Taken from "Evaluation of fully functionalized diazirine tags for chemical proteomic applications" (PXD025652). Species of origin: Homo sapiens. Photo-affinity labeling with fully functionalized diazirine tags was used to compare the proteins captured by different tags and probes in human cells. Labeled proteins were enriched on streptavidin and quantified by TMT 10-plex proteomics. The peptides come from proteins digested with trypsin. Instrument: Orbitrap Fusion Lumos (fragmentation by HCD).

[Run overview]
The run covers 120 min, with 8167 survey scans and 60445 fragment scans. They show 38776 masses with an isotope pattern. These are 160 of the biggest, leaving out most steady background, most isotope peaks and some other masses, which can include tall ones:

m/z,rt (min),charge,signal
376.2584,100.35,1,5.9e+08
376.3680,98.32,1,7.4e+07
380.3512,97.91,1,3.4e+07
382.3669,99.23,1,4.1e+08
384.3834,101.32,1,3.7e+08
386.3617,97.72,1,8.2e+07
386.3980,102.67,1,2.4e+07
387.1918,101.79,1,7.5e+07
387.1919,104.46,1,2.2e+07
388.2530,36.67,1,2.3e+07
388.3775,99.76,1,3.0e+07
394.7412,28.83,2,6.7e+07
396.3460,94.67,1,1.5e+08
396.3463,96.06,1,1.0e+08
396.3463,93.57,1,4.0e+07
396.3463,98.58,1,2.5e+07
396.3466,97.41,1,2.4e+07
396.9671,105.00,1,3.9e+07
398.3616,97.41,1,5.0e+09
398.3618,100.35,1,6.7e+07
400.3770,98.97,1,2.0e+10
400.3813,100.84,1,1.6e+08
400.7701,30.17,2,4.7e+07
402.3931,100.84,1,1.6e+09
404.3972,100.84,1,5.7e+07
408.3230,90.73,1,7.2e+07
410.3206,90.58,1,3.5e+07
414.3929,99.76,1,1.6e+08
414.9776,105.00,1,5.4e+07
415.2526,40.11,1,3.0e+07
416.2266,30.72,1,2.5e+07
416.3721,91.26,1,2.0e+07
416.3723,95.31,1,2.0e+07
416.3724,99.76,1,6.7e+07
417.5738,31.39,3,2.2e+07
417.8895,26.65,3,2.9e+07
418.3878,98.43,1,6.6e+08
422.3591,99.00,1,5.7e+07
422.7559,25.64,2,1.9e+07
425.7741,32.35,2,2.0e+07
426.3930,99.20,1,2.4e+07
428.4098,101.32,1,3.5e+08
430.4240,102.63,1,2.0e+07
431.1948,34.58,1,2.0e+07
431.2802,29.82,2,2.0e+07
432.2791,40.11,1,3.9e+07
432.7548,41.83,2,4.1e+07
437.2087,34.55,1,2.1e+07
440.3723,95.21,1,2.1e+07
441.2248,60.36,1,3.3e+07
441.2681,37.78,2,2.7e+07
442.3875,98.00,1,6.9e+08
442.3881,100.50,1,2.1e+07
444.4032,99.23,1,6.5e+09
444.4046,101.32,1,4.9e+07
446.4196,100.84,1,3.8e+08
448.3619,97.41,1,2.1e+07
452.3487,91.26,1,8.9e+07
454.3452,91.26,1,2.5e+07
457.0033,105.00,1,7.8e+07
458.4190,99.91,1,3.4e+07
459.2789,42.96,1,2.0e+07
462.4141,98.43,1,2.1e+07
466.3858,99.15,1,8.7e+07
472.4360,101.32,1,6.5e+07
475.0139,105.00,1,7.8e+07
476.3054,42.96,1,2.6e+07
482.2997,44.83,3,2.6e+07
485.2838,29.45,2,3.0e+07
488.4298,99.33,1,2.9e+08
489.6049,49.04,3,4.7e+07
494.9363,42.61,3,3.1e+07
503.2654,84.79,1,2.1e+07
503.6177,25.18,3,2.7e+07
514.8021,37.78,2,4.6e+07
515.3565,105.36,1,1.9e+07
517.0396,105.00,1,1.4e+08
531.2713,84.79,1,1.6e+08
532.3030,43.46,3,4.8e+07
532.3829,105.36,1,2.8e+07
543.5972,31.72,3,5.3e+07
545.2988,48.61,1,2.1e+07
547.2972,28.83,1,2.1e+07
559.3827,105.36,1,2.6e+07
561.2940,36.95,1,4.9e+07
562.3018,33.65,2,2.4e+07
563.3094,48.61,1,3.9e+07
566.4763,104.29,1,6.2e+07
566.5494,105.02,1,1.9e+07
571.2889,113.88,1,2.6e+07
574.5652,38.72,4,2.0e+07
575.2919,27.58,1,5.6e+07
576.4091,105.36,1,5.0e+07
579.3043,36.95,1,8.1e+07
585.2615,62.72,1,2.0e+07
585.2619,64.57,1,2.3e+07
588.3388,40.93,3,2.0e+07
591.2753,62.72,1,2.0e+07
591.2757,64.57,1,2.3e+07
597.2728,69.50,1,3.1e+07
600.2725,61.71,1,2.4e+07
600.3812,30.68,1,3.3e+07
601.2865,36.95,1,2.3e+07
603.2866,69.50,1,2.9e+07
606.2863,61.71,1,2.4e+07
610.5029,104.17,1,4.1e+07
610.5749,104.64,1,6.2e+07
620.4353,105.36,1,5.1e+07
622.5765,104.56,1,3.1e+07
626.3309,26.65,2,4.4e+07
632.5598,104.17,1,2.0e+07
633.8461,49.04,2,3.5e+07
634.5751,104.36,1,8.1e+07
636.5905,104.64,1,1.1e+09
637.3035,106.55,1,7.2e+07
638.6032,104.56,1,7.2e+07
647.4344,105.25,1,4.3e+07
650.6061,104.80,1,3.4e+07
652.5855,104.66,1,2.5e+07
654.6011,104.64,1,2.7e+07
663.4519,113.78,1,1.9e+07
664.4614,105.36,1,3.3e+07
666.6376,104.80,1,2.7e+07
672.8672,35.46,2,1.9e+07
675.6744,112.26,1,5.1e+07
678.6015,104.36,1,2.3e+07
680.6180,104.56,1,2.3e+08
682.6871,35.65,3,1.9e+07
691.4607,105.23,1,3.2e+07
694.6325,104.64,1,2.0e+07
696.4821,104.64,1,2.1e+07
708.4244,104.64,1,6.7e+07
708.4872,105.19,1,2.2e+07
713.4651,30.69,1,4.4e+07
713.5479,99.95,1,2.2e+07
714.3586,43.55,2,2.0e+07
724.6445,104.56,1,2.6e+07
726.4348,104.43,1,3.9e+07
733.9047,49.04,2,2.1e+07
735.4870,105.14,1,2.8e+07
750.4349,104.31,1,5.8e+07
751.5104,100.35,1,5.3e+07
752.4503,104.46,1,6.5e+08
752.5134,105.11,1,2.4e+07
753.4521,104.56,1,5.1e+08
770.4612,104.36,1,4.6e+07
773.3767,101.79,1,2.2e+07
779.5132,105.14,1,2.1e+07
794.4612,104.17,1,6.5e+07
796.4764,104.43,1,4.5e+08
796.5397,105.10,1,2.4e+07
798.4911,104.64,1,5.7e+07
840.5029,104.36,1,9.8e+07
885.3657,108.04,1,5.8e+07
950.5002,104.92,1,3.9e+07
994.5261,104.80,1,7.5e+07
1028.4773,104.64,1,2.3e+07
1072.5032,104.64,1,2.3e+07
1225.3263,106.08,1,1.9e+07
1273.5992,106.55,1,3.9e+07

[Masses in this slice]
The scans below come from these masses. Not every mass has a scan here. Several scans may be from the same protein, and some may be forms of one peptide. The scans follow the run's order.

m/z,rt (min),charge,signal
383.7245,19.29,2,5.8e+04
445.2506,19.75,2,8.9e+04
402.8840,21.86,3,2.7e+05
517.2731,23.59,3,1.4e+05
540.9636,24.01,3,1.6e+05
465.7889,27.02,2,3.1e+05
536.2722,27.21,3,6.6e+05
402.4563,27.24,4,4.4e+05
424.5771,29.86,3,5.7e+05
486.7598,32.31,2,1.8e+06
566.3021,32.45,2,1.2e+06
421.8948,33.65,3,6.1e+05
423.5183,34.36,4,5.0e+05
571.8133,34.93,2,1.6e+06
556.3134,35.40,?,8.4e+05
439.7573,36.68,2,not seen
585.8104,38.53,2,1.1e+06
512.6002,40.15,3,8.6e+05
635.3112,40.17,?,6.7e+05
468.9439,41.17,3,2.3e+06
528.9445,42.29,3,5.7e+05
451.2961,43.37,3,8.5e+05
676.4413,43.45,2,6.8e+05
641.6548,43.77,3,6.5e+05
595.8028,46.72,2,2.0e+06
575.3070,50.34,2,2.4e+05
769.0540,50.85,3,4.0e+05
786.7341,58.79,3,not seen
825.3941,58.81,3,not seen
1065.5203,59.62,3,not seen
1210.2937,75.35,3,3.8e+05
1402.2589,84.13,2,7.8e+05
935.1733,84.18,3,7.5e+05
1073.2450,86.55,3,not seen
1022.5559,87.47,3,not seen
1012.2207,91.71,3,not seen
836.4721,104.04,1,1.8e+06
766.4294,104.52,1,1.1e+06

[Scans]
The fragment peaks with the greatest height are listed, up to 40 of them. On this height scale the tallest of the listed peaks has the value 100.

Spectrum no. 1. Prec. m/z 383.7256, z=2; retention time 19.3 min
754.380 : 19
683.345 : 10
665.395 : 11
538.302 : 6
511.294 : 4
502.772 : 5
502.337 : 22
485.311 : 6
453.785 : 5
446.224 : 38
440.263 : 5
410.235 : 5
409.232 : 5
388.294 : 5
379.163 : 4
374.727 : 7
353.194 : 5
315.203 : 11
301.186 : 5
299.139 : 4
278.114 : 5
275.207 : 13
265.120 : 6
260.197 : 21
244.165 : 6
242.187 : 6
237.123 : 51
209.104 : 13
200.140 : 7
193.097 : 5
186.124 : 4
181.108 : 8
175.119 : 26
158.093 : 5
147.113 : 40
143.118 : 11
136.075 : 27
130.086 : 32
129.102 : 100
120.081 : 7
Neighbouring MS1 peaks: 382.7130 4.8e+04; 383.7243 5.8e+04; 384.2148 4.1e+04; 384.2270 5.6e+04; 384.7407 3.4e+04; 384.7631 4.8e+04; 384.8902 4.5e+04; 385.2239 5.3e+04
Explained peaks: y1+ +K at 147.113 | y2+ +P at 244.165 | y3+ +A at 315.203 | y1-H2O+ at 129.102 | y1-NH3+ at 130.086 | precursor-H2O++ at 374.727
Interpretation: KPPEAPK
Probability: 0.35
Runners-up: KAPEPPK, probability 0.15
More than one peptide fits the precursor and some of the fragments.
Source protein: Methionine--tRNA ligase, cytoplasmic (MARS1, P56192), if the peptide is right

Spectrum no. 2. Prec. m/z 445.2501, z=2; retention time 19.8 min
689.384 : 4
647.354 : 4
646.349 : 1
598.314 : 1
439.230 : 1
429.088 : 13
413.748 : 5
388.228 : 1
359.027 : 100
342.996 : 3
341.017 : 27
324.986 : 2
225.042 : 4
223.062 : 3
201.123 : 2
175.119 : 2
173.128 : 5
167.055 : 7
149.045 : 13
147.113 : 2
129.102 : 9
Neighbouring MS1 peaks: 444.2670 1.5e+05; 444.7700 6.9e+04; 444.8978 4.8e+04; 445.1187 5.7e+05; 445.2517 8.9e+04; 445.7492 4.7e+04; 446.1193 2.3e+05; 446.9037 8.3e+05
Explained peaks: y1+ +K at 147.113 | y6+ at 689.384 | b2+ +TV at 201.123 | y1-H2O+ at 129.102 | a2+ at 173.128
Interpretation: TVDIEGKK
Probability: 0.70
Source protein: Ras-related protein Rab-13 (RAB13, P51153), if the peptide is right

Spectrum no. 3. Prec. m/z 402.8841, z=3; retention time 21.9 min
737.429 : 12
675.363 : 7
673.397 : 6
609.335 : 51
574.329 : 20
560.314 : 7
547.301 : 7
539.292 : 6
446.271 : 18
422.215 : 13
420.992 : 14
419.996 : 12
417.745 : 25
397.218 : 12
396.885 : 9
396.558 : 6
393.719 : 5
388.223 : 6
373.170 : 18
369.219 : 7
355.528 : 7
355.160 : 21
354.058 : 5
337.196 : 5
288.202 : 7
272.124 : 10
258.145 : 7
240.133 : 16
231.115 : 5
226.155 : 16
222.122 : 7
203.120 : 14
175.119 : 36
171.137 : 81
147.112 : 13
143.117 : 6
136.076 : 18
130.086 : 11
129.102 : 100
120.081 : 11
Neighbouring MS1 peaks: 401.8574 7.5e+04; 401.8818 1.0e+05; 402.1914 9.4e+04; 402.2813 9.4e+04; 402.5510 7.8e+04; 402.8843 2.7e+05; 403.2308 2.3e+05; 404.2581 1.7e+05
Explained peaks: y1+ +R at 175.119 | y2+ +L at 288.202 | y4+ +SA at 446.271 | y5+ +Y at 609.335 | y6+ +K at 737.429 | y6++ at 369.219 | y7++ +P at 417.745 | b2+ +EK at 258.145 | b3+ +D at 373.170 | b2-H2O+ at 240.133 | b3-H2O+ at 355.160 | precursor-H2O+++ at 396.885 | immonium Y at 136.076 | precursor-H2O+++ isotope at 397.218
Interpretation: EKDPKYSALR
Probability: 0.99
Source protein: Transmembrane protein 205 (TMEM205, Q6UW68)

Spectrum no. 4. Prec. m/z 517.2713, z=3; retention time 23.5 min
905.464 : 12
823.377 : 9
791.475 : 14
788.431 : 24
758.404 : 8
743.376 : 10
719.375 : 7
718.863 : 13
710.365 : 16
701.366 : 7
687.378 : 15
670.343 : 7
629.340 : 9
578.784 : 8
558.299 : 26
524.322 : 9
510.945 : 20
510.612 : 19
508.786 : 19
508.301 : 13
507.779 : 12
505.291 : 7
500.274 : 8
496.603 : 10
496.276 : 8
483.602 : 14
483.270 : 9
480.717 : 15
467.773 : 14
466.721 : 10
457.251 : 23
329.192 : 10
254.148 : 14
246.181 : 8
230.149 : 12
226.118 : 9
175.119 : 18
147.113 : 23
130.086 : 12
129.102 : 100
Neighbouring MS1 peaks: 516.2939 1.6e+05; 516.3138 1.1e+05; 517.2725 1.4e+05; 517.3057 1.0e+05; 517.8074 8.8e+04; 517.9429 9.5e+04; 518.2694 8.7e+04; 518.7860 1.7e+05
Explained peaks: y1+ +R at 175.119 | y3+ +PG at 329.192 | y5+ +GA at 457.251 | y6+ +T at 558.299 | y7+ +A at 629.340 | y8+ +N at 743.376 | y13++ at 670.343 | y14++ +P at 718.863 | y14-NH3++ at 710.365 | internal GAP at 226.118
Interpretation: LPKNEPQNATGAPGR
Probability: 0.99
Source protein: Ras-related protein Rab-5C (RAB5C, P51148)

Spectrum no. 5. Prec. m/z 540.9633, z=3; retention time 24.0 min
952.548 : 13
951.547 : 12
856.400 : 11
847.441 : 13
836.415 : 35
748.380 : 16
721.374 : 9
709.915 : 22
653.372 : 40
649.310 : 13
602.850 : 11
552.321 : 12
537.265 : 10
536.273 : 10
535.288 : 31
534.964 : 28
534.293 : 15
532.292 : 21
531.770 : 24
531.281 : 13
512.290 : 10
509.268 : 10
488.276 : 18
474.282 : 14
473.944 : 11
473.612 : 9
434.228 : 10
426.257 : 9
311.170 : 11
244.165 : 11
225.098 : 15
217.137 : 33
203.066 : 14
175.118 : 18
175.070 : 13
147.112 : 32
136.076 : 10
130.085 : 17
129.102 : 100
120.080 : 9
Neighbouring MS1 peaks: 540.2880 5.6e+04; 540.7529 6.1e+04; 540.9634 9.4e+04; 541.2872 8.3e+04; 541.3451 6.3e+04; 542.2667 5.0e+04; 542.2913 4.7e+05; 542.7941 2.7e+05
Explained peaks: y1+ +K at 147.112 | y5+ at 534.293 | y6+ +D at 649.310 | y7+ +V at 748.380 | y8+ +V at 847.441 | y9++ +K at 488.276 | y10++ +K at 552.321 | y11++ +T at 602.850 | y12++ +T at 653.372 | y13++ +L at 709.915 | y13+++ at 473.612 | b2+ +SD at 203.066 | y1-H2O+ at 129.102 | y1-NH3+ at 130.085 | a2+ at 175.070 | precursor-H2O+++ at 534.964 | precursor-NH3+++ at 535.288 | y13+++ isotope at 473.944 | y13+++ 2nd isotope at 474.282
Interpretation: SDLTTKKVVDNTTAK
Probability: 0.99
Source protein: Ras-related protein Rab-1B (RAB1B, Q9H0U4) (or a close relative)

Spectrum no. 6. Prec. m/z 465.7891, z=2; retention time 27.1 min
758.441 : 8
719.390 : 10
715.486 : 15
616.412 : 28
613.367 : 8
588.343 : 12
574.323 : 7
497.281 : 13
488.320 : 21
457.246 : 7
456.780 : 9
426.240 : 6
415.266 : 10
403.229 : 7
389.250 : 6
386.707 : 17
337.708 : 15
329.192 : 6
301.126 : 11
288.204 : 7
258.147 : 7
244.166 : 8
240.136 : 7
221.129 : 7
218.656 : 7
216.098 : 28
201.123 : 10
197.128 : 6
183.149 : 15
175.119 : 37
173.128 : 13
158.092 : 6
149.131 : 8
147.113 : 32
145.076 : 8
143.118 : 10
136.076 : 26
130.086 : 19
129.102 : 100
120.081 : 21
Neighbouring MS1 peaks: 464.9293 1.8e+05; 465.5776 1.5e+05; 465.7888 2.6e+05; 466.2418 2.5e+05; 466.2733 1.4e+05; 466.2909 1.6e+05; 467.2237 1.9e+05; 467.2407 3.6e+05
Explained peaks: y1+ +R at 175.119 | y2+ +L at 288.204 | y3+ +T at 389.250 | y4+ +V at 488.320 | y5+ +K at 616.412 | y6+ +V at 715.486 | y7++ +N at 415.266 | b2+ +TN at 216.098 | y1-NH3+ at 158.092 | b4-NH3+ at 426.240 | precursor-H2O++ at 456.780
Interpretation: TNVKVTLR
Probability: 0.99
Source protein: Heat shock protein 75 kDa, mitochondrial (TRAP1, Q12931)

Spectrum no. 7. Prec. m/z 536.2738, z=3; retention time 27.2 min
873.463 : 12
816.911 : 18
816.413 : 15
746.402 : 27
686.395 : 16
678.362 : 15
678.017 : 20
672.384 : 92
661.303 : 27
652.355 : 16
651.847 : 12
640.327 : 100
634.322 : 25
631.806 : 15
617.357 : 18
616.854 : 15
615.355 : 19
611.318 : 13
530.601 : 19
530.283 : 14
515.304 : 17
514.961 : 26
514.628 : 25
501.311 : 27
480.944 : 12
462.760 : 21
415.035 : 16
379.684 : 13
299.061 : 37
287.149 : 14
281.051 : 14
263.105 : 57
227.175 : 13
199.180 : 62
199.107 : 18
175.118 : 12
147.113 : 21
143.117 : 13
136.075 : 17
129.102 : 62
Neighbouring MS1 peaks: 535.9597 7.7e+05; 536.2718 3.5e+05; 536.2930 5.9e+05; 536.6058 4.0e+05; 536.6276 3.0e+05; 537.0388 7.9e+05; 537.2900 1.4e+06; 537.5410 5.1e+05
Explained peaks: y1+ +R at 175.118 | y4+ +PTK at 501.311 | y5+ +N at 615.355 | y6+ +A at 686.395 | b6+ at 661.303 | b7++ +P at 379.684 | precursor-NH3+++ at 530.601 | immonium Y at 136.075
Interpretation: GGNRFEPYANPTKR
Probability: 0.90
Source protein: Heterogeneous nuclear ribonucleoprotein M (HNRNPM, P52272)

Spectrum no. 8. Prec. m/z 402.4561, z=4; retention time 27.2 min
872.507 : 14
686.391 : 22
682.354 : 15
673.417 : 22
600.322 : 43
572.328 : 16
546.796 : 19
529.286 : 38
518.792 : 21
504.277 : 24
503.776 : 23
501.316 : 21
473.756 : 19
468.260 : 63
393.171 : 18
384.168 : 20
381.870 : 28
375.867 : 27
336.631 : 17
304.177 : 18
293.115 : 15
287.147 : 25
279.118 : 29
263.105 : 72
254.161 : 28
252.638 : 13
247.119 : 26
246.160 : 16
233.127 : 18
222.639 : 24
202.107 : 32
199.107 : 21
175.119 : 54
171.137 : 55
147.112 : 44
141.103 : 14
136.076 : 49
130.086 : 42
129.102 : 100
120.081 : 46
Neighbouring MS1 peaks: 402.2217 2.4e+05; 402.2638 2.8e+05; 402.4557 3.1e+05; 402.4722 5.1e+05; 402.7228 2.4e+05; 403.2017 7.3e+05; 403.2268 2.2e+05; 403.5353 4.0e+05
Same neutral mass as scan 7, in a different charge state and at about the same time. Shared peaks include scan 7's y1+, y4+ and y6+.
Explained peaks: y1+ +R at 175.119 | y4+ +PTK at 501.316 | y6+ +AN at 686.391 | y8++ +PY at 473.756 | immonium F at 120.081 | immonium Y at 136.076
Interpretation: GGNRFEPYANPTKR
Probability: 0.90
Source protein: Heterogeneous nuclear ribonucleoprotein M (HNRNPM, P52272)

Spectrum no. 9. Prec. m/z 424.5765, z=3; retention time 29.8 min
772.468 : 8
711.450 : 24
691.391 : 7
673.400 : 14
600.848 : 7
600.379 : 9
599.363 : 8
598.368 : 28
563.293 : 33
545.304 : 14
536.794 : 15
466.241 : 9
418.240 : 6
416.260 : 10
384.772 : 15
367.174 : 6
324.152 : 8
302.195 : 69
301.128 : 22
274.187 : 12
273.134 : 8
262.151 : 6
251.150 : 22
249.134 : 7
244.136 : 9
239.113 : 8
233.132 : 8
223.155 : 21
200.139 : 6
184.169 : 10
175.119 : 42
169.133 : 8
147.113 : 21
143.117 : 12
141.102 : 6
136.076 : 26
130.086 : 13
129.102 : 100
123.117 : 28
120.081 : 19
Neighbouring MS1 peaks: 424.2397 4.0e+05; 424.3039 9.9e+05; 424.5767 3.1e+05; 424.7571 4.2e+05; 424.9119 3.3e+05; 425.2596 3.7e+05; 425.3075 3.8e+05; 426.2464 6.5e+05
Explained peaks: y1+ +R at 175.119 | y3+ +LQ at 416.260 | y4+ +E at 545.304 | y5+ +K at 673.400 | y6+ +V at 772.468 | y8++ +NW at 536.794 | y9++ +K at 600.848 | b2+ +AK at 200.139
Interpretation: AKNWVKELQR
Probability: 0.99
Source protein: Ras-related protein Rab-5C (RAB5C, P51148) (or a close relative)

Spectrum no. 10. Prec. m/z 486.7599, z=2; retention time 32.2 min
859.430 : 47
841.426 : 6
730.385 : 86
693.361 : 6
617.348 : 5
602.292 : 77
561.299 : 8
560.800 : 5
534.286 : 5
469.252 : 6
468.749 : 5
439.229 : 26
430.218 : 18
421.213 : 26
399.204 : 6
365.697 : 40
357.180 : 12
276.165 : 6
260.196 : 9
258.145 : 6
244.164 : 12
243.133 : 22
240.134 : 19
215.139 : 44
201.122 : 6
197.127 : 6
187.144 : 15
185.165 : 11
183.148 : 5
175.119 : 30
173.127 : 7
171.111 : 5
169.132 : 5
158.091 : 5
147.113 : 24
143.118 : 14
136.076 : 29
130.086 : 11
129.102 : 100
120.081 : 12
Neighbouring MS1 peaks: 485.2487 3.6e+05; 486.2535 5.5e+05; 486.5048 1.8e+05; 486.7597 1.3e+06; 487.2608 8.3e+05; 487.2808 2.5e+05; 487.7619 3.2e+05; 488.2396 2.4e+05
Explained peaks: y1+ +R at 175.119 | y2+ +T at 276.165 | y3+ +Y at 439.229 | y4+ +Y at 602.292 | y5+ +K at 730.385 | y5++ at 365.697 | y6+ +E at 859.430 | y6++ at 430.218 | b2+ +IE at 243.133 | b4+ +KY at 534.286 | y1-NH3+ at 158.091 | y5-NH3++ at 357.180 | y6-H2O+ at 841.426 | a2+ at 215.139 | internal EK-H2O at 240.134 | internal EK at 258.145 | immonium Y at 136.076
Interpretation: IEKYYTR
Probability: 0.99
Source protein: Small ribosomal subunit protein eS17 (RPS17, P08708)

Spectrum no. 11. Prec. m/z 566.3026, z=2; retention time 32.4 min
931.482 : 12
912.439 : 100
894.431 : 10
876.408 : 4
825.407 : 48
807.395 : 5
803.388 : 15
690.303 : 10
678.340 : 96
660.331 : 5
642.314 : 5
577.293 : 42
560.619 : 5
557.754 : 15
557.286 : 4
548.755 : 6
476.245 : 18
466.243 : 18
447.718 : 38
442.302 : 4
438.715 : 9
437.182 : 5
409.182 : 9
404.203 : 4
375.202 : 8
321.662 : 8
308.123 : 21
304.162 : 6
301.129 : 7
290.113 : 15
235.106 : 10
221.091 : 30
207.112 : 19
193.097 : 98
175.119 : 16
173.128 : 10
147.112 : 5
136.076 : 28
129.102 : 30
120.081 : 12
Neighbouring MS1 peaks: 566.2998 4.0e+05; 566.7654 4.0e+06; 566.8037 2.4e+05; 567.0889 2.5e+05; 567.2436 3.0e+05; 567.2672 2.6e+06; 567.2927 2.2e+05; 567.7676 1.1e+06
Explained peaks: y1+ +R at 175.119 | y2+ +E at 304.162 | y5+ +QEE at 690.303 | y6+ +L at 803.388 | y7+ +K at 931.482 | y7++ at 466.243 | b4+ at 442.302 | a2+ at 173.128
Interpretation: SIKLQEEER
Probability: 0.85
Source protein: Small ribosomal subunit protein eS17 (RPS17, P08708)

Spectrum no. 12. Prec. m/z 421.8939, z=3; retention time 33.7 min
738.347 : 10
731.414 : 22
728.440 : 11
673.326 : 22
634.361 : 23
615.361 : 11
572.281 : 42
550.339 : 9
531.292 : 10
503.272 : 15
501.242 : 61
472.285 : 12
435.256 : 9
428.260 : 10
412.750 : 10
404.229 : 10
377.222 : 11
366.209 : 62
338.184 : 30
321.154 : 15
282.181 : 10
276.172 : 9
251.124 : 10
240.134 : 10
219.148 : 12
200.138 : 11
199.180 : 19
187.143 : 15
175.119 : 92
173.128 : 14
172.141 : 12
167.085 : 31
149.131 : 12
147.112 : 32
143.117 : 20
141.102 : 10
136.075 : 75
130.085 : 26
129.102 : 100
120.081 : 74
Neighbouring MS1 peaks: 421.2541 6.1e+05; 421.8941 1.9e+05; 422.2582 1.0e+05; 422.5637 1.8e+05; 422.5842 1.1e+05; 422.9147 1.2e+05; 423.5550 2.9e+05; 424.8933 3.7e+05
Explained peaks: y1+ +R at 175.119 | y2+ +Y at 338.184 | y3+ +Y at 501.242 | y3++ at 251.124 | y4+ +A at 572.281 | y5+ +T at 673.326 | b2+ +FK at 276.172 | b3+ +T at 377.222 | y2-NH3+ at 321.154 | b4-H2O+ at 472.285 | immonium F at 120.081 | immonium Y at 136.075
Interpretation: FKTITTAYYR
Probability: 0.99
Source protein: Ras-related protein Rab-13 (RAB13, P51153)

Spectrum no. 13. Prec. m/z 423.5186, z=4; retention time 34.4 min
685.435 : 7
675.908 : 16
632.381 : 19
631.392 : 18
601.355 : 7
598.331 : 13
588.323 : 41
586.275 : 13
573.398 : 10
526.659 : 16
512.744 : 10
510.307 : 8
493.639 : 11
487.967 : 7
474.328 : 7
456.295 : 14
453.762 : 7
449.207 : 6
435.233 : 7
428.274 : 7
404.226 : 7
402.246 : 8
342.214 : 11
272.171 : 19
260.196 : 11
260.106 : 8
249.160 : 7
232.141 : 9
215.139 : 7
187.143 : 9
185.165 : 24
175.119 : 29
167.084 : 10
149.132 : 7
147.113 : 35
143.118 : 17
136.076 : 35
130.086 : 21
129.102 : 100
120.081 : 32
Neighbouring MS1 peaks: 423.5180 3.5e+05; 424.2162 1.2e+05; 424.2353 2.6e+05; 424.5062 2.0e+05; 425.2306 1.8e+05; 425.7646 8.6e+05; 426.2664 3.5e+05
Explained peaks: y1+ +K at 147.113 | y2+ +I at 260.196 | y3++ +I at 187.143 | y4+ +T at 474.328 | y5+ +V at 573.398 | y12++ at 675.908 | y13+++ +K at 493.639 | y14+++ +V at 526.659 | b9++ at 510.307 | y1-H2O+ at 129.102 | y1-NH3+ at 130.086 | y11-H2O++ at 631.392 | a2+ at 185.165
Interpretation: IVKANKLDHVVTIIK
Probability: 0.99
Source protein: Protein arginine N-methyltransferase 1 (PRMT1, Q99873)

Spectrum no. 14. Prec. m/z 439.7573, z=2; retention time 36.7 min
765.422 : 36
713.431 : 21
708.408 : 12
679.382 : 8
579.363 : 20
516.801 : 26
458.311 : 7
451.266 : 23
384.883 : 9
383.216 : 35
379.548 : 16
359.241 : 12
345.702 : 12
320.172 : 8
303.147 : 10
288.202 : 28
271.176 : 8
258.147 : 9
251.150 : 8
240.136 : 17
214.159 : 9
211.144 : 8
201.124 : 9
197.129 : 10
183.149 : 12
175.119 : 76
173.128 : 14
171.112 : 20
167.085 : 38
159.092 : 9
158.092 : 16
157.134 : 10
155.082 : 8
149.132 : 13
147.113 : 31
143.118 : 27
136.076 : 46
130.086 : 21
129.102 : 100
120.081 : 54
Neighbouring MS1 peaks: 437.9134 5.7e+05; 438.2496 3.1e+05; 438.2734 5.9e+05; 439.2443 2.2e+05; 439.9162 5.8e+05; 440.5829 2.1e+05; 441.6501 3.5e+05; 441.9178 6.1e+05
Explained peaks: y1+ +R at 175.119 | y2+ +I at 288.202 | y3+ +Y at 451.266 | y5+ +ID at 679.382 | y1-NH3+ at 158.092 | y2-NH3+ at 271.176 | immonium Y at 136.076
Interpretation: KAIDYIR
Probability: 0.95
Source protein: Sterol regulatory element-binding protein 1 (SREBF1, P36956)

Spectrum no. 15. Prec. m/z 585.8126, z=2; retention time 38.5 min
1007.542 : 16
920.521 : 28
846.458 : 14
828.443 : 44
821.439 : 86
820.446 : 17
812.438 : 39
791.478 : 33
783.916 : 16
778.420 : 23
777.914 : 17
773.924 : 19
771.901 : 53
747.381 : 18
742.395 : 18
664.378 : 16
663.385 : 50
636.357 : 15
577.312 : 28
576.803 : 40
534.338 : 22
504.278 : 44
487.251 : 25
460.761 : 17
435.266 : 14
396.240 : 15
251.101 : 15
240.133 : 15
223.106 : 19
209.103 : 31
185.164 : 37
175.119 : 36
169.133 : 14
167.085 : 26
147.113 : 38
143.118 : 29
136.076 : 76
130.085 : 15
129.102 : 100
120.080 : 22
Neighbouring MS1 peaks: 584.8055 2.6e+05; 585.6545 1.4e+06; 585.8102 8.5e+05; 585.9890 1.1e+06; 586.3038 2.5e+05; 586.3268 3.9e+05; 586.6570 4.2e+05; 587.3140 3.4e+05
Explained peaks: y1+ +R at 175.119 | y3+ +FI at 435.266 | y4+ +V at 534.338 | y5+ +E at 663.385 | y6+ +K at 791.478 | y6++ at 396.240 | y7+ +E at 920.521 | y7++ at 460.761 | y8+ +S at 1007.542 | y8++ at 504.278 | b2+ +YS at 251.101 | a2+ at 223.106 | precursor-H2O++ at 576.803 | immonium F at 120.080 | immonium Y at 136.076
Interpretation: YSEKEVFIR
Probability: 0.99
Source protein: Heat shock protein 75 kDa, mitochondrial (TRAP1, Q12931)

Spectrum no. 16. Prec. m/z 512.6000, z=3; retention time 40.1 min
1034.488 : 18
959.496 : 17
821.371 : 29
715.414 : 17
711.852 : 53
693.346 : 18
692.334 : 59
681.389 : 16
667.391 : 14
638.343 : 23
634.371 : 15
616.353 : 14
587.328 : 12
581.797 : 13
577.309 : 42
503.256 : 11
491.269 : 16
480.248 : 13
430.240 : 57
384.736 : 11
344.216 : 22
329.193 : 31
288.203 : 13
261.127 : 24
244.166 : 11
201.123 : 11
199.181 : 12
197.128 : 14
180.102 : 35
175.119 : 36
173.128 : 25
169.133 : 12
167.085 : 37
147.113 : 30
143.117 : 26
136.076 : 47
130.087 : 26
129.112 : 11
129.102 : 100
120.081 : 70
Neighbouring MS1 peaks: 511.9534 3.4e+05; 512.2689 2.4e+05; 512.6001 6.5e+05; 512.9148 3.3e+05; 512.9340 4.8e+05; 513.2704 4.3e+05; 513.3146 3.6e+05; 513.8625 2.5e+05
Explained peaks: y1+ +R at 175.119 | y3+ +GP at 329.193 | y4+ +T at 430.240 | y5+ +F at 577.309 | y6+ +D at 692.334 | y7+ +E at 821.371 | y9+ +NV at 1034.488 | y10++ +K at 581.797 | y11++ +L at 638.343 | y12++ +M(+15.99) at 711.852 | b2+ +IM(+15.99) at 261.127 | b5+ +LKN at 616.353 | b6+ +V at 715.414 | b8+ +ED at 959.496 | b8++ at 480.248 | b2-CH4SO+ at 197.128 | precursor-CH4SO+++ at 491.269 | immonium F at 120.081 | immonium R at 129.112
Interpretation: IM(+15.99)LKNVEDFTGPR
Probability: 0.99
Source protein: Signal peptidase complex subunit 3 (SPCS3, P61009)

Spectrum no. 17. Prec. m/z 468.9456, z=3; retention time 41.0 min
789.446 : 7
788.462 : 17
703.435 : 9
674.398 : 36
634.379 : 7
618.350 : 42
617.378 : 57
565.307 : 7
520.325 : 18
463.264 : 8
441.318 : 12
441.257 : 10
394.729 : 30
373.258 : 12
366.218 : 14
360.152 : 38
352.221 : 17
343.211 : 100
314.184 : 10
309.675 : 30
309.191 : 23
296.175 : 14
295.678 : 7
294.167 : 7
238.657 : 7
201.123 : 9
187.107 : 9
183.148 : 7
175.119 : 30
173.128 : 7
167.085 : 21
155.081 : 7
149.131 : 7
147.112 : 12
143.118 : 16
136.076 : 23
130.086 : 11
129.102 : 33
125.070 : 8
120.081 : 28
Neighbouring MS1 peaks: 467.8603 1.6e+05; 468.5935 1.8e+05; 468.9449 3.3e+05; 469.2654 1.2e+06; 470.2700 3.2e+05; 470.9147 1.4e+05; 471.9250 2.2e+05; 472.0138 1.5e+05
Explained peaks: y1+ +R at 175.119 | y3+ +VV at 373.258 | y4+ +F at 520.325 | y5+ +P at 617.378 | y5++ at 309.191 | y6+ +G at 674.398 | y11++ at 634.379 | b2+ +HR at 294.167 | b5+ +PLN at 618.350 | b5++ at 309.675 | b6++ +L at 366.218 | b7+ +G at 788.462 | b7++ at 394.729 | b3-H2O++ at 187.107 | precursor-NH3+++ at 463.264 | internal GP at 155.081 | immonium F at 120.081
Interpretation: HRPLNLGPFVVR
Probability: 0.99
Source protein: Large ribosomal subunit protein uL1m (MRPL1, Q9BYD6)

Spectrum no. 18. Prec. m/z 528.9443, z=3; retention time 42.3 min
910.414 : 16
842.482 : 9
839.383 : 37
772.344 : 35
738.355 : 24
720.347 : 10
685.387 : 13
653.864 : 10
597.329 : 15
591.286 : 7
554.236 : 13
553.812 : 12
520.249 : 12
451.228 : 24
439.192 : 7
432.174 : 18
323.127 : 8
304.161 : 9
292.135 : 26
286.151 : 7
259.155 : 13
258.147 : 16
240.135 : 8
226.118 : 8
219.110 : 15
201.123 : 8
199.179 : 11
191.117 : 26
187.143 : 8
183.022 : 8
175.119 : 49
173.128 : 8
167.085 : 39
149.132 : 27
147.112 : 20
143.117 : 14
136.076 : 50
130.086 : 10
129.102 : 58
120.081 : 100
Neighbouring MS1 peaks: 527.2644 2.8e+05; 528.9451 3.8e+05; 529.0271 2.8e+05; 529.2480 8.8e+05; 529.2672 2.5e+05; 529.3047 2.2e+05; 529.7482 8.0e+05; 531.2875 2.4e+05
Explained peaks: y1+ +R at 175.119 | y2+ +E at 304.161 | y9++ at 553.812 | y10++ +S at 597.329 | y2-H2O+ at 286.151 | immonium Y at 136.076
Interpretation: YDLSPITVKYTER
Probability: 0.80
Source protein: Endoplasmic reticulum-Golgi intermediate compartment protein 1 (ERGIC1, Q969X5), if the peptide is right

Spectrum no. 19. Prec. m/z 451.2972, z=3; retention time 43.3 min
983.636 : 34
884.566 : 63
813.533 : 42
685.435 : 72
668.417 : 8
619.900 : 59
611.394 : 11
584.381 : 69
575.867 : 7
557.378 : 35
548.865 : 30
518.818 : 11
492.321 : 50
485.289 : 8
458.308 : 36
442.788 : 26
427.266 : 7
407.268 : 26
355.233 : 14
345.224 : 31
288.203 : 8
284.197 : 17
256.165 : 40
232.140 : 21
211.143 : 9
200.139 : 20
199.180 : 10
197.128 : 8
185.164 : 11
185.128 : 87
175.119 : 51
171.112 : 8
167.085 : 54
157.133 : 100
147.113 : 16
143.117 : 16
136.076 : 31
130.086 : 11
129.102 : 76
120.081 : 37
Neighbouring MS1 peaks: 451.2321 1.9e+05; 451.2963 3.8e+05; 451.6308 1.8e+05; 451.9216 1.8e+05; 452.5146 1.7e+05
Explained peaks: y1+ +R at 175.119 | y2+ +G at 232.140 | y3+ +L at 345.224 | y4+ +L at 458.308 | y5+ +V at 557.378 | y6+ +Q at 685.435 | y7+ +K at 813.533 | y7++ at 407.268 | y8+ +A at 884.566 | y8++ at 442.788 | y9+ +V at 983.636 | y9++ at 492.321 | y10++ +I at 548.865 | y11++ +A at 584.381 | y12++ +A at 619.900 | b2+ +LA at 185.128 | b3+ +A at 256.165 | y11-NH3++ at 575.867 | a2+ at 157.133 | internal VA-CO at 143.117 | internal VA at 171.112 | internal AK at 200.139 | internal AIV at 284.197 | internal AAIV at 355.233 | internal VAKQ at 427.266
Interpretation: LAAIVAKQVLLGR
Probability: 0.99
Source protein: Large ribosomal subunit protein uL13 (RPL13A, P40429)

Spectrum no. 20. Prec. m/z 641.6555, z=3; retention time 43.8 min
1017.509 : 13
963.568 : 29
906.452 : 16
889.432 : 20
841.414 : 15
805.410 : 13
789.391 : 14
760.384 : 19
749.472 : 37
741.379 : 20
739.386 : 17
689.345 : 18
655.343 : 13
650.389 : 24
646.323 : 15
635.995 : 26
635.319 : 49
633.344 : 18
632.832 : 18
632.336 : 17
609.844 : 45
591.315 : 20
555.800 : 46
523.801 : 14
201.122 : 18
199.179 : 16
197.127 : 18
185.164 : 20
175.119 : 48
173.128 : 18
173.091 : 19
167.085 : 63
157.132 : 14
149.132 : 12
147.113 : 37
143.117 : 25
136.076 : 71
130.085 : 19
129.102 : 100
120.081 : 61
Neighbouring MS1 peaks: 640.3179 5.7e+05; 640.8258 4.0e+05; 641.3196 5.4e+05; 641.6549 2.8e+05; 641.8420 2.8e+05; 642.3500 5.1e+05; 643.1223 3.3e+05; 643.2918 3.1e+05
Explained peaks: y1+ +K at 147.113 | y7+ at 689.345 | y8+ +A at 760.384 | y9+ +E at 889.432 | y1-H2O+ at 129.102 | y1-NH3+ at 130.085 | b7-NH3+ at 741.379 | precursor-H2O+++ at 635.319 | immonium F at 120.081
Interpretation: QIESKTAFQEALDAAGDK with an M+1 precursor
Probability: 0.60
Source protein: Thioredoxin (TXN, P10599), if the peptide is right

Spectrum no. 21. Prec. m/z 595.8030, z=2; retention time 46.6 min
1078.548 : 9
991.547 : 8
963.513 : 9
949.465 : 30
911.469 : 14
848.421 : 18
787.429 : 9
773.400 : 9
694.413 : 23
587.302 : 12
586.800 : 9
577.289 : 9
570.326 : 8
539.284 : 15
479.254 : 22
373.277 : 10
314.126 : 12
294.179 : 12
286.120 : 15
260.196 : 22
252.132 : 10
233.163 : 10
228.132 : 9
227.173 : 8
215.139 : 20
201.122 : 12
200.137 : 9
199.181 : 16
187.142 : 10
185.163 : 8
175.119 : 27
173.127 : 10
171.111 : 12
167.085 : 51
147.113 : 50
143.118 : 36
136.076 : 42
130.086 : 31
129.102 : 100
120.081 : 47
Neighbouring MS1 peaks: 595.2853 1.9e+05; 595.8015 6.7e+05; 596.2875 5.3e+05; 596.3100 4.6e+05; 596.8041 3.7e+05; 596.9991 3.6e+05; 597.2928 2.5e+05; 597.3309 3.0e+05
Explained peaks: y1+ +K at 147.113 | y2+ +F at 294.179 | y4+ +YL at 570.326 | y6+ +YD at 848.421 | y7+ +T at 949.465 | y8++ +K at 539.284 | y1-H2O+ at 129.102 | y1-NH3+ at 130.086 | precursor-H2O++ at 586.800 | precursor-NH3++ at 587.302 | immonium F at 120.081 | immonium Y at 136.076
Interpretation: (+42.01)-AKTYDYLFK
Probability: 0.90
Source protein: Ras-related protein Rab-8A (RAB8A, P61006) (or a close relative)

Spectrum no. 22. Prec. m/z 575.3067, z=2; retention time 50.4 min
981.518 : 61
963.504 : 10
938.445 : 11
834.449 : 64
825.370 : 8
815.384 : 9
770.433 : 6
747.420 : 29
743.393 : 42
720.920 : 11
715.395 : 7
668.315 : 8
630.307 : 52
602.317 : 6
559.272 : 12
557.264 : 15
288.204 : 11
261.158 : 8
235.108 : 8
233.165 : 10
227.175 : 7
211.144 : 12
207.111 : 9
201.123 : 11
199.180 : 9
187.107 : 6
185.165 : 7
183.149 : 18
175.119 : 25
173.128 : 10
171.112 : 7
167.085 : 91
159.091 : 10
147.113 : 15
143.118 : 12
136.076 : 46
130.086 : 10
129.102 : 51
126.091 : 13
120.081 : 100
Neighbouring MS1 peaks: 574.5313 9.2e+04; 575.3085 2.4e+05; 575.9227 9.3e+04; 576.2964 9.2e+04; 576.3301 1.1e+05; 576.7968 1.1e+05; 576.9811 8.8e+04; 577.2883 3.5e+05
Explained peaks: y1+ +R at 175.119 | y2+ +L at 288.204 | y8+ at 981.518 | y8-H2O+ at 963.504 | immonium Y at 136.076 | immonium W at 159.091
Interpretation: APGWLSYSLR
Probability: 0.75
Source protein: Disintegrin and metalloproteinase domain-containing protein 20 (ADAM20, O43506) (or a close relative), if the peptide is right

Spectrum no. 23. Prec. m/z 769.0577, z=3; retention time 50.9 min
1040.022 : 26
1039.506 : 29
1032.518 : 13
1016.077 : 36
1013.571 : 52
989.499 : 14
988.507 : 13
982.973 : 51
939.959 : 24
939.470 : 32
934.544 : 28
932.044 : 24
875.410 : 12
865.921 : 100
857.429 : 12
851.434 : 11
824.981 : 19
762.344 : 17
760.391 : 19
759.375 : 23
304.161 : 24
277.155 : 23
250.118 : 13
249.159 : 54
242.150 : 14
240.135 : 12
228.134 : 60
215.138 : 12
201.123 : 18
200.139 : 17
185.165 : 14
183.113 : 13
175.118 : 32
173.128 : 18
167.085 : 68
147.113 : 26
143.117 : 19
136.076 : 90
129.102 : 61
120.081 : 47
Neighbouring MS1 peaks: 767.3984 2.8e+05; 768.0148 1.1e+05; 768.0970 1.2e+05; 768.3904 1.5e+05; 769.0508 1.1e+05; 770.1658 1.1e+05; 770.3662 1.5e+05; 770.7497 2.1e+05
Explained peaks: y1+ +R at 175.118 | y2+ +E at 304.161 | y7+ at 875.410 | y15++ at 865.921 | y17++ +SF at 982.973 | y18++ +I at 1039.506 | b2+ +LN at 228.134 | a2+ at 200.139 | immonium F at 120.081
Interpretation: LNISFPATGC(+57.02)QKLIEVDDER
Probability: 0.90
Source protein: Small ribosomal subunit protein eS6 (RPS6, P62753)

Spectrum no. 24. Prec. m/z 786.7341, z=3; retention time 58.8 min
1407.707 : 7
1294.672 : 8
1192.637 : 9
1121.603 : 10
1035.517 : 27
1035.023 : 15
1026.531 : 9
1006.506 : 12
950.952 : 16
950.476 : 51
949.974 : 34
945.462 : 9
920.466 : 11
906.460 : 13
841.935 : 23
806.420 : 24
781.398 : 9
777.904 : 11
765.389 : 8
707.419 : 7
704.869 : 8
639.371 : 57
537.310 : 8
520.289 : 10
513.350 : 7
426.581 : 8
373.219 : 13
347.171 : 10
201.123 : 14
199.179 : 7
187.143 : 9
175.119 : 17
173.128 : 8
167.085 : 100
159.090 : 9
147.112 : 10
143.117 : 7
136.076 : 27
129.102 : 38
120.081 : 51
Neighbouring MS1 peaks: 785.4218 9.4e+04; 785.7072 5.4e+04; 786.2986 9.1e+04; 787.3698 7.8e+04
Explained peaks: y1+ +R at 175.119 | y3+ +PT at 373.219 | y4+ +F at 520.289 | y9+ at 1121.603 | y10+ +A at 1192.637 | y13++ +FNT at 777.904 | y14++ +G at 806.420 | y15++ +A at 841.935 | y16++ +E at 906.460 | y17++ +S at 949.974 | y18++ +L at 1006.506 | y19++ +G at 1035.023 | b4+ at 347.171 | y19-NH3++ at 1026.531 | immonium F at 120.081 | y17++ isotope at 950.476 | y19++ isotope at 1035.517
Interpretation: AAFGLSEAGFNTAC(+57.02)VTKLFPTR
Probability: 0.99
Source protein: Succinate dehydrogenase [ubiquinone] flavoprotein subunit, mitochondrial (SDHA, P31040)

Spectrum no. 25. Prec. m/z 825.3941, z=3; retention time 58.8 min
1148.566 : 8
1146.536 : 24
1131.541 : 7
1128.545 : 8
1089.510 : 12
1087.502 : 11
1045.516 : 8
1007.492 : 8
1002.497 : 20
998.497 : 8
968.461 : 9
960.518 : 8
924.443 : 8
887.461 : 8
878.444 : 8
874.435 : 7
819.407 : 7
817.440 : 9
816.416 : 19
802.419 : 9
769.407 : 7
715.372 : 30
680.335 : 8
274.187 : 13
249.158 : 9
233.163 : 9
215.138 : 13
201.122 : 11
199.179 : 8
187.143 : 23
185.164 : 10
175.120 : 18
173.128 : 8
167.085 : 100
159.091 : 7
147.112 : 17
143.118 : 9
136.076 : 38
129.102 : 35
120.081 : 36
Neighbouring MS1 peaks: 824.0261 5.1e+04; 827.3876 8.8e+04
Explained peaks: y1+ +R at 175.120 | y2+ +V at 274.187 | y6+ at 715.372 | y7+ +T at 816.416 | y9+ +GE at 1002.497 | y10+ +S at 1089.510 | y11+ +G at 1146.536 | b2+ +TL at 215.138 | b8+ at 924.443 | b9+ +Y at 1087.502 | y11-H2O+ at 1128.545 | a2+ at 187.143 | immonium F at 120.081 | immonium Y at 136.076
Interpretation: TLFGKMMDYLQGSGETPQTDVR
Probability: 0.90
Source protein: Neutral alpha-glucosidase AB (GANAB, Q14697)

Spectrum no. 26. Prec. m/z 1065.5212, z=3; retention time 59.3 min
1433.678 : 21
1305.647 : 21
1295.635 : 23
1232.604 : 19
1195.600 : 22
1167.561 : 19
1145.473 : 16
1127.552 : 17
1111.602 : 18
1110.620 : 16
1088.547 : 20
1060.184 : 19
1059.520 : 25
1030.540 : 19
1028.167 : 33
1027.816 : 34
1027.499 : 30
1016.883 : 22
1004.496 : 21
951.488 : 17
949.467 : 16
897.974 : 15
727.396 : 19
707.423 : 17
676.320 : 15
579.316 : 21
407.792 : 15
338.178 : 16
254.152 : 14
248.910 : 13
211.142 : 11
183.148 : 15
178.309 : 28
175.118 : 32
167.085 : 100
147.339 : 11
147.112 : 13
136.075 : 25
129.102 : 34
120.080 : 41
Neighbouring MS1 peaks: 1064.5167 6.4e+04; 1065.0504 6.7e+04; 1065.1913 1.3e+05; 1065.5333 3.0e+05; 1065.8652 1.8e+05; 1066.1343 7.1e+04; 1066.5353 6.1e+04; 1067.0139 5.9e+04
Explained peaks: y1+ +R at 175.118 | y2+ +Y at 338.178 | y4+ +QL at 579.316 | y5+ +K at 707.423 | y8+ +QQF at 1110.620 | y17++ at 1088.547 | b2+ +LP at 211.142 | a2+ at 183.148 | precursor-NH3+++ at 1059.520 | immonium F at 120.080 | immonium Y at 136.075
Interpretation: LPSTGEGTQFYLFENVDNAQQFKQLYR with an M+1 precursor
Probability: 0.65
Runners-up: LPSTGEGTQFYLFEN(+0.98)VDNAQQFKQLYR, probability 0.05
The 1 Da shift has two readings: isotope or deamidation.
Source protein: Heme oxygenase 2 (HMOX2, P30519), if the peptide is right

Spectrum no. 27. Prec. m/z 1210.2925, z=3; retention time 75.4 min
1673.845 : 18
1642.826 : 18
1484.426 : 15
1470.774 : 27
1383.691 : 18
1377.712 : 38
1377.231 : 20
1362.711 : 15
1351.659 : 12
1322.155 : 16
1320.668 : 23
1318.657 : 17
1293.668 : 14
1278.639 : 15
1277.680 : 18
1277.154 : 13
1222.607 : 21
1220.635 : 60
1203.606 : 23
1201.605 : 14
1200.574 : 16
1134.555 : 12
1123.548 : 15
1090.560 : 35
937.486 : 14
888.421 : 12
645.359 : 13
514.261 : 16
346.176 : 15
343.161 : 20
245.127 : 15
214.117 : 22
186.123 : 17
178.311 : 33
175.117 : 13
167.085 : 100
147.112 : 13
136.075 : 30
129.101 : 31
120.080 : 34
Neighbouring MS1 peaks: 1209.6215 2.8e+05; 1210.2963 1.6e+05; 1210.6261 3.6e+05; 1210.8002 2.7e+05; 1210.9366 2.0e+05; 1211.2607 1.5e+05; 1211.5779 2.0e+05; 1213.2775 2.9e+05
Explained peaks: y1+ +K at 147.112 | y10+ at 1123.548 | y12+ +VA at 1293.668 | y20++ at 1090.560 | y22++ +PY at 1220.635 | y23++ +L at 1277.154 | y24++ +S at 1320.668 | y25++ +L at 1377.231 | y30++ at 1642.826 | b2+ +NV at 214.117 | b3+ +E at 343.161 | y1-H2O+ at 129.101 | b15-H2O+ at 1673.845 | a2+ at 186.123 | precursor-H2O+++ at 1203.606 | internal PF at 245.127 | internal PFT at 346.176 | internal PFTSVL at 645.359 | immonium F at 120.080 | immonium Y at 136.075
Interpretation: NVEPFTSVLSLPYPFASEINKVAVFTENASEVK with an M+2 precursor
Probability: 0.90
Source protein: Large ribosomal subunit protein uL1m (MRPL1, Q9BYD6)

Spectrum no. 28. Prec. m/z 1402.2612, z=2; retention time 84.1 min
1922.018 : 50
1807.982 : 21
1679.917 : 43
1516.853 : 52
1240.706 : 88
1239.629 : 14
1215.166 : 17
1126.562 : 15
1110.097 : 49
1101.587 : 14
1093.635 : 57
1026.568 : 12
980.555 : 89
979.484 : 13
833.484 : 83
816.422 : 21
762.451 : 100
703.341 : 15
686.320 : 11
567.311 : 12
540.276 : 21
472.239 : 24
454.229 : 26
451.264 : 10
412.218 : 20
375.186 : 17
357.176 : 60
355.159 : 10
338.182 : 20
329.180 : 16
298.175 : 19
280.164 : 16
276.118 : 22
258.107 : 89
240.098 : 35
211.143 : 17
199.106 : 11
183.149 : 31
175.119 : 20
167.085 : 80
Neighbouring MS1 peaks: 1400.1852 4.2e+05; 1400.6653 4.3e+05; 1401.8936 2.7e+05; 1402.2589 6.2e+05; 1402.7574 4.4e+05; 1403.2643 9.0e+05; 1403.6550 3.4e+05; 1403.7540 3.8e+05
Explained peaks: y1+ +R at 175.119 | y2+ +Y at 338.182 | y3+ +I at 451.264 | y6+ +PTL at 762.451 | y7+ +A at 833.484 | y8+ +F at 980.555 | y9+ +L at 1093.635 | y10+ +F at 1240.706 | y12+ +LY at 1516.853 | y13+ +Y at 1679.917 | y14+ +Q at 1807.982 | y15+ +N at 1922.018 | y18++ +PTV at 1110.097 | y20++ +PI at 1215.166 | b3+ +SST at 276.118 | b4+ +V at 375.186 | b5+ +P at 472.239 | y18-NH3++ at 1101.587 | b3-H2O+ at 258.107 | b4-H2O+ at 357.176 | b5-H2O+ at 454.229 | b6-H2O+ at 567.311 | internal PI-CO at 183.149 | internal PT at 199.106 | internal PI at 211.143 | internal TVP-H2O at 280.164 | internal TVP at 298.175 | internal PTVN at 412.218 | internal PTVNQ at 540.276 | internal PTVNQY at 703.341
Interpretation: SSTVPIPTVNQYLYFLFAPTLIYR
Probability: 0.99
Source protein: Sterol O-acyltransferase 1 (SOAT1, P35610)

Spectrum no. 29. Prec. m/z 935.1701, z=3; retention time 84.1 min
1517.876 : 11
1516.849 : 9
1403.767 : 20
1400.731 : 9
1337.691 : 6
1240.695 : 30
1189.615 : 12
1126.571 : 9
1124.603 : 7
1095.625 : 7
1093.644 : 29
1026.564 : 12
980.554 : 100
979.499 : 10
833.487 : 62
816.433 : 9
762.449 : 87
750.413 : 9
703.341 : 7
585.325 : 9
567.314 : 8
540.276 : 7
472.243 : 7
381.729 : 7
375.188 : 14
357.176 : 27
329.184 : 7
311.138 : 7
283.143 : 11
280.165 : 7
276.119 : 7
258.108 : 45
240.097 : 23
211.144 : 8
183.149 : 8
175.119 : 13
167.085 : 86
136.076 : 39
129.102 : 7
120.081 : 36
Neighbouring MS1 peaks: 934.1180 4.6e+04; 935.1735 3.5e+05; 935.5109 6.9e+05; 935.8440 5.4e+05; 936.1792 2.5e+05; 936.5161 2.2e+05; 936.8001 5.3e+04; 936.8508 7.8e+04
The same neutral mass as scan 28, at another charge and at about the same time. Recurring here: scan 28's b5+, y1+, y6+, y7+, y8+, y9+, y10+ and y12+.
Explained peaks: y1+ +R at 175.119 | y6+ at 762.449 | y6++ at 381.729 | y7+ +A at 833.487 | y8+ +F at 980.554 | y9+ +L at 1093.644 | y10+ +F at 1240.695 | y11+ +Y at 1403.767 | y12+ +L at 1516.849 | b3+ +SST at 276.119 | b4+ +V at 375.188 | b5+ +P at 472.243 | b6+ +I at 585.325 | b11+ at 1124.603 | b13+ +YL at 1400.731 | y12-NH3++ at 750.413 | b3-H2O+ at 258.108 | b4-H2O+ at 357.176 | b6-H2O+ at 567.314 | b10-NH3+ at 979.499 | internal PI-CO at 183.149 | internal PI at 211.144 | internal YF-CO at 283.143 | internal YF at 311.138 | internal PTVNQ at 540.276 | internal PTVNQY at 703.341 | immonium F at 120.081 | immonium Y at 136.076
Interpretation: SSTVPIPTVNQYLYFLFAPTLIYR
Probability: 0.99
Source protein: Sterol O-acyltransferase 1 (SOAT1, P35610)

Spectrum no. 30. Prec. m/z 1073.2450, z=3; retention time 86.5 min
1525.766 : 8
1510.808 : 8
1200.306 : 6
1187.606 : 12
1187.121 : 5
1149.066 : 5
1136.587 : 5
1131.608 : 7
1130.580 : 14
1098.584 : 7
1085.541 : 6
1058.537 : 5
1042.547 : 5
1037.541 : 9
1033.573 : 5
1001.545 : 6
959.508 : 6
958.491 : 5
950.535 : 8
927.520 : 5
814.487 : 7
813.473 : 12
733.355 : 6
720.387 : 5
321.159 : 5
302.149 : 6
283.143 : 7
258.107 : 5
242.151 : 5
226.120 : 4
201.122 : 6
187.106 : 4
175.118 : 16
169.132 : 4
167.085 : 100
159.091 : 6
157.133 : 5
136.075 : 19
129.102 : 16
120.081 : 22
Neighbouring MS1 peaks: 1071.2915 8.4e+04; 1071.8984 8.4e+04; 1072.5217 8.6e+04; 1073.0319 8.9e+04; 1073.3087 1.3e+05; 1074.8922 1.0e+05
Explained peaks: y1+ +R at 175.118 | y7+ at 813.473 | y8+ +H at 950.535 | y16++ at 959.508 | y18++ +GV at 1037.541 | y20++ +GE at 1130.580 | y21++ +L at 1187.121 | y9-CH4SO+ at 1033.573 | b3-H2O+ at 302.149 | internal GLA at 242.151 | immonium F at 120.081
Interpretation: AFTLGLAGLLGEGVFNFGELLM(+15.99)HPVLESLR with an M+1 precursor
Probability: 0.60
Source protein: 26S proteasome non-ATPase regulatory subunit 13 (PSMD13, Q9UNM6), if the peptide is right

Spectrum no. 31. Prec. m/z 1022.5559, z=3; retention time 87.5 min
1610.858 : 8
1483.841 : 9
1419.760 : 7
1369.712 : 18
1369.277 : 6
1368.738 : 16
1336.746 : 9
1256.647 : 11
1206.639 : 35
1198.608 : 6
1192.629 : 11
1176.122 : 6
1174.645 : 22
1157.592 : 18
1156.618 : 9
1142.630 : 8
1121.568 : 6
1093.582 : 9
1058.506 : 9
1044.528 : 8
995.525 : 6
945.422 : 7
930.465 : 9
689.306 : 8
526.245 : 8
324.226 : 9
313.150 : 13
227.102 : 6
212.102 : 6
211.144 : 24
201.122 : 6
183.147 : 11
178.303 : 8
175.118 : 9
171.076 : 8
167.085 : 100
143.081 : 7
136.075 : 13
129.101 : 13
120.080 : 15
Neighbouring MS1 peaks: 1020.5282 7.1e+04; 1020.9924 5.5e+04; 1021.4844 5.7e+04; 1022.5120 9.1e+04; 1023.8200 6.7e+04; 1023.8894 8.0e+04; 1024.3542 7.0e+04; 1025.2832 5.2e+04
Explained peaks: y1+ +R at 175.118 | y7+ at 945.422 | y8+ +I at 1058.506 | y9+ +V at 1157.592 | y10+ +V at 1256.647 | y11+ +L at 1369.712 | y13+ +QL at 1610.858 | y18++ at 1093.582 | y20++ +PE at 1206.639 | b2+ +AA at 143.081 | b3-H2O+ at 212.102 | b4-H2O+ at 313.150 | internal PLL at 324.226 | internal PEVEA at 526.245 | internal PEVEAY at 689.306 | immonium F at 120.080 | immonium Y at 136.075
Interpretation: AASTPLLPEVEAYLQLLVVIFM(+15.99)M(+15.99)NSKR
Probability: 0.90
Source protein: 26S proteasome non-ATPase regulatory subunit 3 (PSMD3, O43242)

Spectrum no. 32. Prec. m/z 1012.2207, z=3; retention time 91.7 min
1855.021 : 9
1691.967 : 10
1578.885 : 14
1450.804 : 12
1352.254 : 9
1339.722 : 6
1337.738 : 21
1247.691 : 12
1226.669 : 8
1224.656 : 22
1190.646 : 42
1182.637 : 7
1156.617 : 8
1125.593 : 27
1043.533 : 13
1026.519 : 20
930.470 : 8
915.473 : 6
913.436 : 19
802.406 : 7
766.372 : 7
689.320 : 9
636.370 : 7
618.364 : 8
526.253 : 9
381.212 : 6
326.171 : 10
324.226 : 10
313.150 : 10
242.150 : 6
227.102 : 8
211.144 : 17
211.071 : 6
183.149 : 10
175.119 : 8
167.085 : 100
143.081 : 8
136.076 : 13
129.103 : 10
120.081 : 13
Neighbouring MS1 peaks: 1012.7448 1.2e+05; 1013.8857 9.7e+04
Explained peaks: y1+ +R at 175.119 | y6+ at 766.372 | y7+ +F at 913.436 | y8+ +I at 1026.519 | y9+ +V at 1125.593 | y10+ +V at 1224.656 | y11+ +L at 1337.738 | y13+ +QL at 1578.885 | y14+ +L at 1691.967 | y15+ +Y at 1855.021 | y20++ at 1190.646 | y23++ +PLL at 1352.254 | b2+ +AA at 143.081 | b4-H2O+ at 313.150 | b7-H2O+ at 636.370 | internal PL-CO at 183.149 | internal PL at 211.144 | internal PE at 227.102 | internal LQ at 242.150 | internal PLL at 324.226 | internal PEV at 326.171 | internal PEVEA at 526.253 | immonium F at 120.081 | immonium Y at 136.076
Interpretation: AASTPLLPEVEAYLQLLVVIFMMNSKR with an M+1 precursor
Probability: 0.99
Source protein: 26S proteasome non-ATPase regulatory subunit 3 (PSMD3, O43242)

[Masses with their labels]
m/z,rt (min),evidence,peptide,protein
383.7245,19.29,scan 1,KPPEAPK (only a guess),"MARS1, if the peptide is right"
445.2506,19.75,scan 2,TVDIEGKK (uncertain),"RAB13, if the peptide is right"
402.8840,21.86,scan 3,EKDPKYSALR,TMEM205
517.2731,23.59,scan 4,LPKNEPQNATGAPGR,RAB5C
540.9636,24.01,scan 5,SDLTTKKVVDNTTAK,RAB1B (or a close relative)
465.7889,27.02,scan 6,TNVKVTLR,TRAP1
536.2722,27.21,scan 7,GGNRFEPYANPTKR,HNRNPM
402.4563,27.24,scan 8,GGNRFEPYANPTKR,HNRNPM
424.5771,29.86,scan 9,AKNWVKELQR,RAB5C (or a close relative)
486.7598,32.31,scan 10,IEKYYTR,RPS17
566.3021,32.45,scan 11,SIKLQEEER,RPS17
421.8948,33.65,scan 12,FKTITTAYYR,RAB13
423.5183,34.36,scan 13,IVKANKLDHVVTIIK,PRMT1
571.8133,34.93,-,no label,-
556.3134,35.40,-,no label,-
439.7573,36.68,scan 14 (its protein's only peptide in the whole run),KAIDYIR,SREBF1 (rests on one peptide)
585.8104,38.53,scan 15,YSEKEVFIR,TRAP1
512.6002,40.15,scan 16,IM(+15.99)LKNVEDFTGPR,SPCS3
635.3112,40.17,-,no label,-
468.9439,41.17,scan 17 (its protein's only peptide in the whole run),HRPLNLGPFVVR,MRPL1 (rests on one peptide)
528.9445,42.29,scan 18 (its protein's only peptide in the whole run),YDLSPITVKYTER (uncertain),"ERGIC1, if the peptide is right (rests on one peptide)"
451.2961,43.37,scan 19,LAAIVAKQVLLGR,RPL13A
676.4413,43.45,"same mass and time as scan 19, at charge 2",LAAIVAKQVLLGR,RPL13A
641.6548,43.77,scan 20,QIESKTAFQEALDAAGDK with an M+1 precursor (uncertain),"TXN, if the peptide is right"
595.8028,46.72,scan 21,(+42.01)-AKTYDYLFK,RAB8A (or a close relative)
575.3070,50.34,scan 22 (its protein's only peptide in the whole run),APGWLSYSLR (uncertain),"ADAM20 (or a close relative), if the peptide is right (rests on one peptide)"
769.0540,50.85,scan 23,LNISFPATGC(+57.02)QKLIEVDDER,RPS6
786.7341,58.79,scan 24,AAFGLSEAGFNTAC(+57.02)VTKLFPTR,SDHA
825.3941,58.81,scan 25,TLFGKMMDYLQGSGETPQTDVR,GANAB
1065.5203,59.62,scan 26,LPSTGEGTQFYLFENVDNAQQFKQLYR with an M+1 precursor (uncertain),"HMOX2, if the peptide is right"
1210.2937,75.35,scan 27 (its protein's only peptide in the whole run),NVEPFTSVLSLPYPFASEINKVAVFTENASEVK with an M+2 precursor,MRPL1 (rests on one peptide)
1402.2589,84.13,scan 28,SSTVPIPTVNQYLYFLFAPTLIYR,SOAT1
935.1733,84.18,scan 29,SSTVPIPTVNQYLYFLFAPTLIYR,SOAT1
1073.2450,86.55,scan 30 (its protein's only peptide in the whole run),AFTLGLAGLLGEGVFNFGELLM(+15.99)HPVLESLR with an M+1 precursor (uncertain),"PSMD13, if the peptide is right (rests on one peptide)"
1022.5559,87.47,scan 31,AASTPLLPEVEAYLQLLVVIFM(+15.99)M(+15.99)NSKR,PSMD3
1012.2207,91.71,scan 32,AASTPLLPEVEAYLQLLVVIFMMNSKR with an M+1 precursor,PSMD3
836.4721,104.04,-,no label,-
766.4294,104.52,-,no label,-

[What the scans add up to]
- Scans 4 and 9: 2 peptides of Ras-related protein Rab-5C (RAB5C, P51148). These scans cover residues 112-121 and 182-196 of its 216 residues. 1 of the peptides could also come from a close relative.
- Scans 6 and 15: 2 peptides of Heat shock protein 75 kDa, mitochondrial (TRAP1, Q12931). These scans cover residues 106-114 and 595-602 of its 704 residues.
- Scans 10 and 11: 2 peptides of Small ribosomal subunit protein eS17 (RPS17, P08708). These scans cover residues 17-23 and 70-78 of its 135 residues.
- Scans 17 and 27: 2 peptides of Large ribosomal subunit protein uL1m (MRPL1, Q9BYD6). These scans cover residues 136-168 and 281-292 of its 325 residues.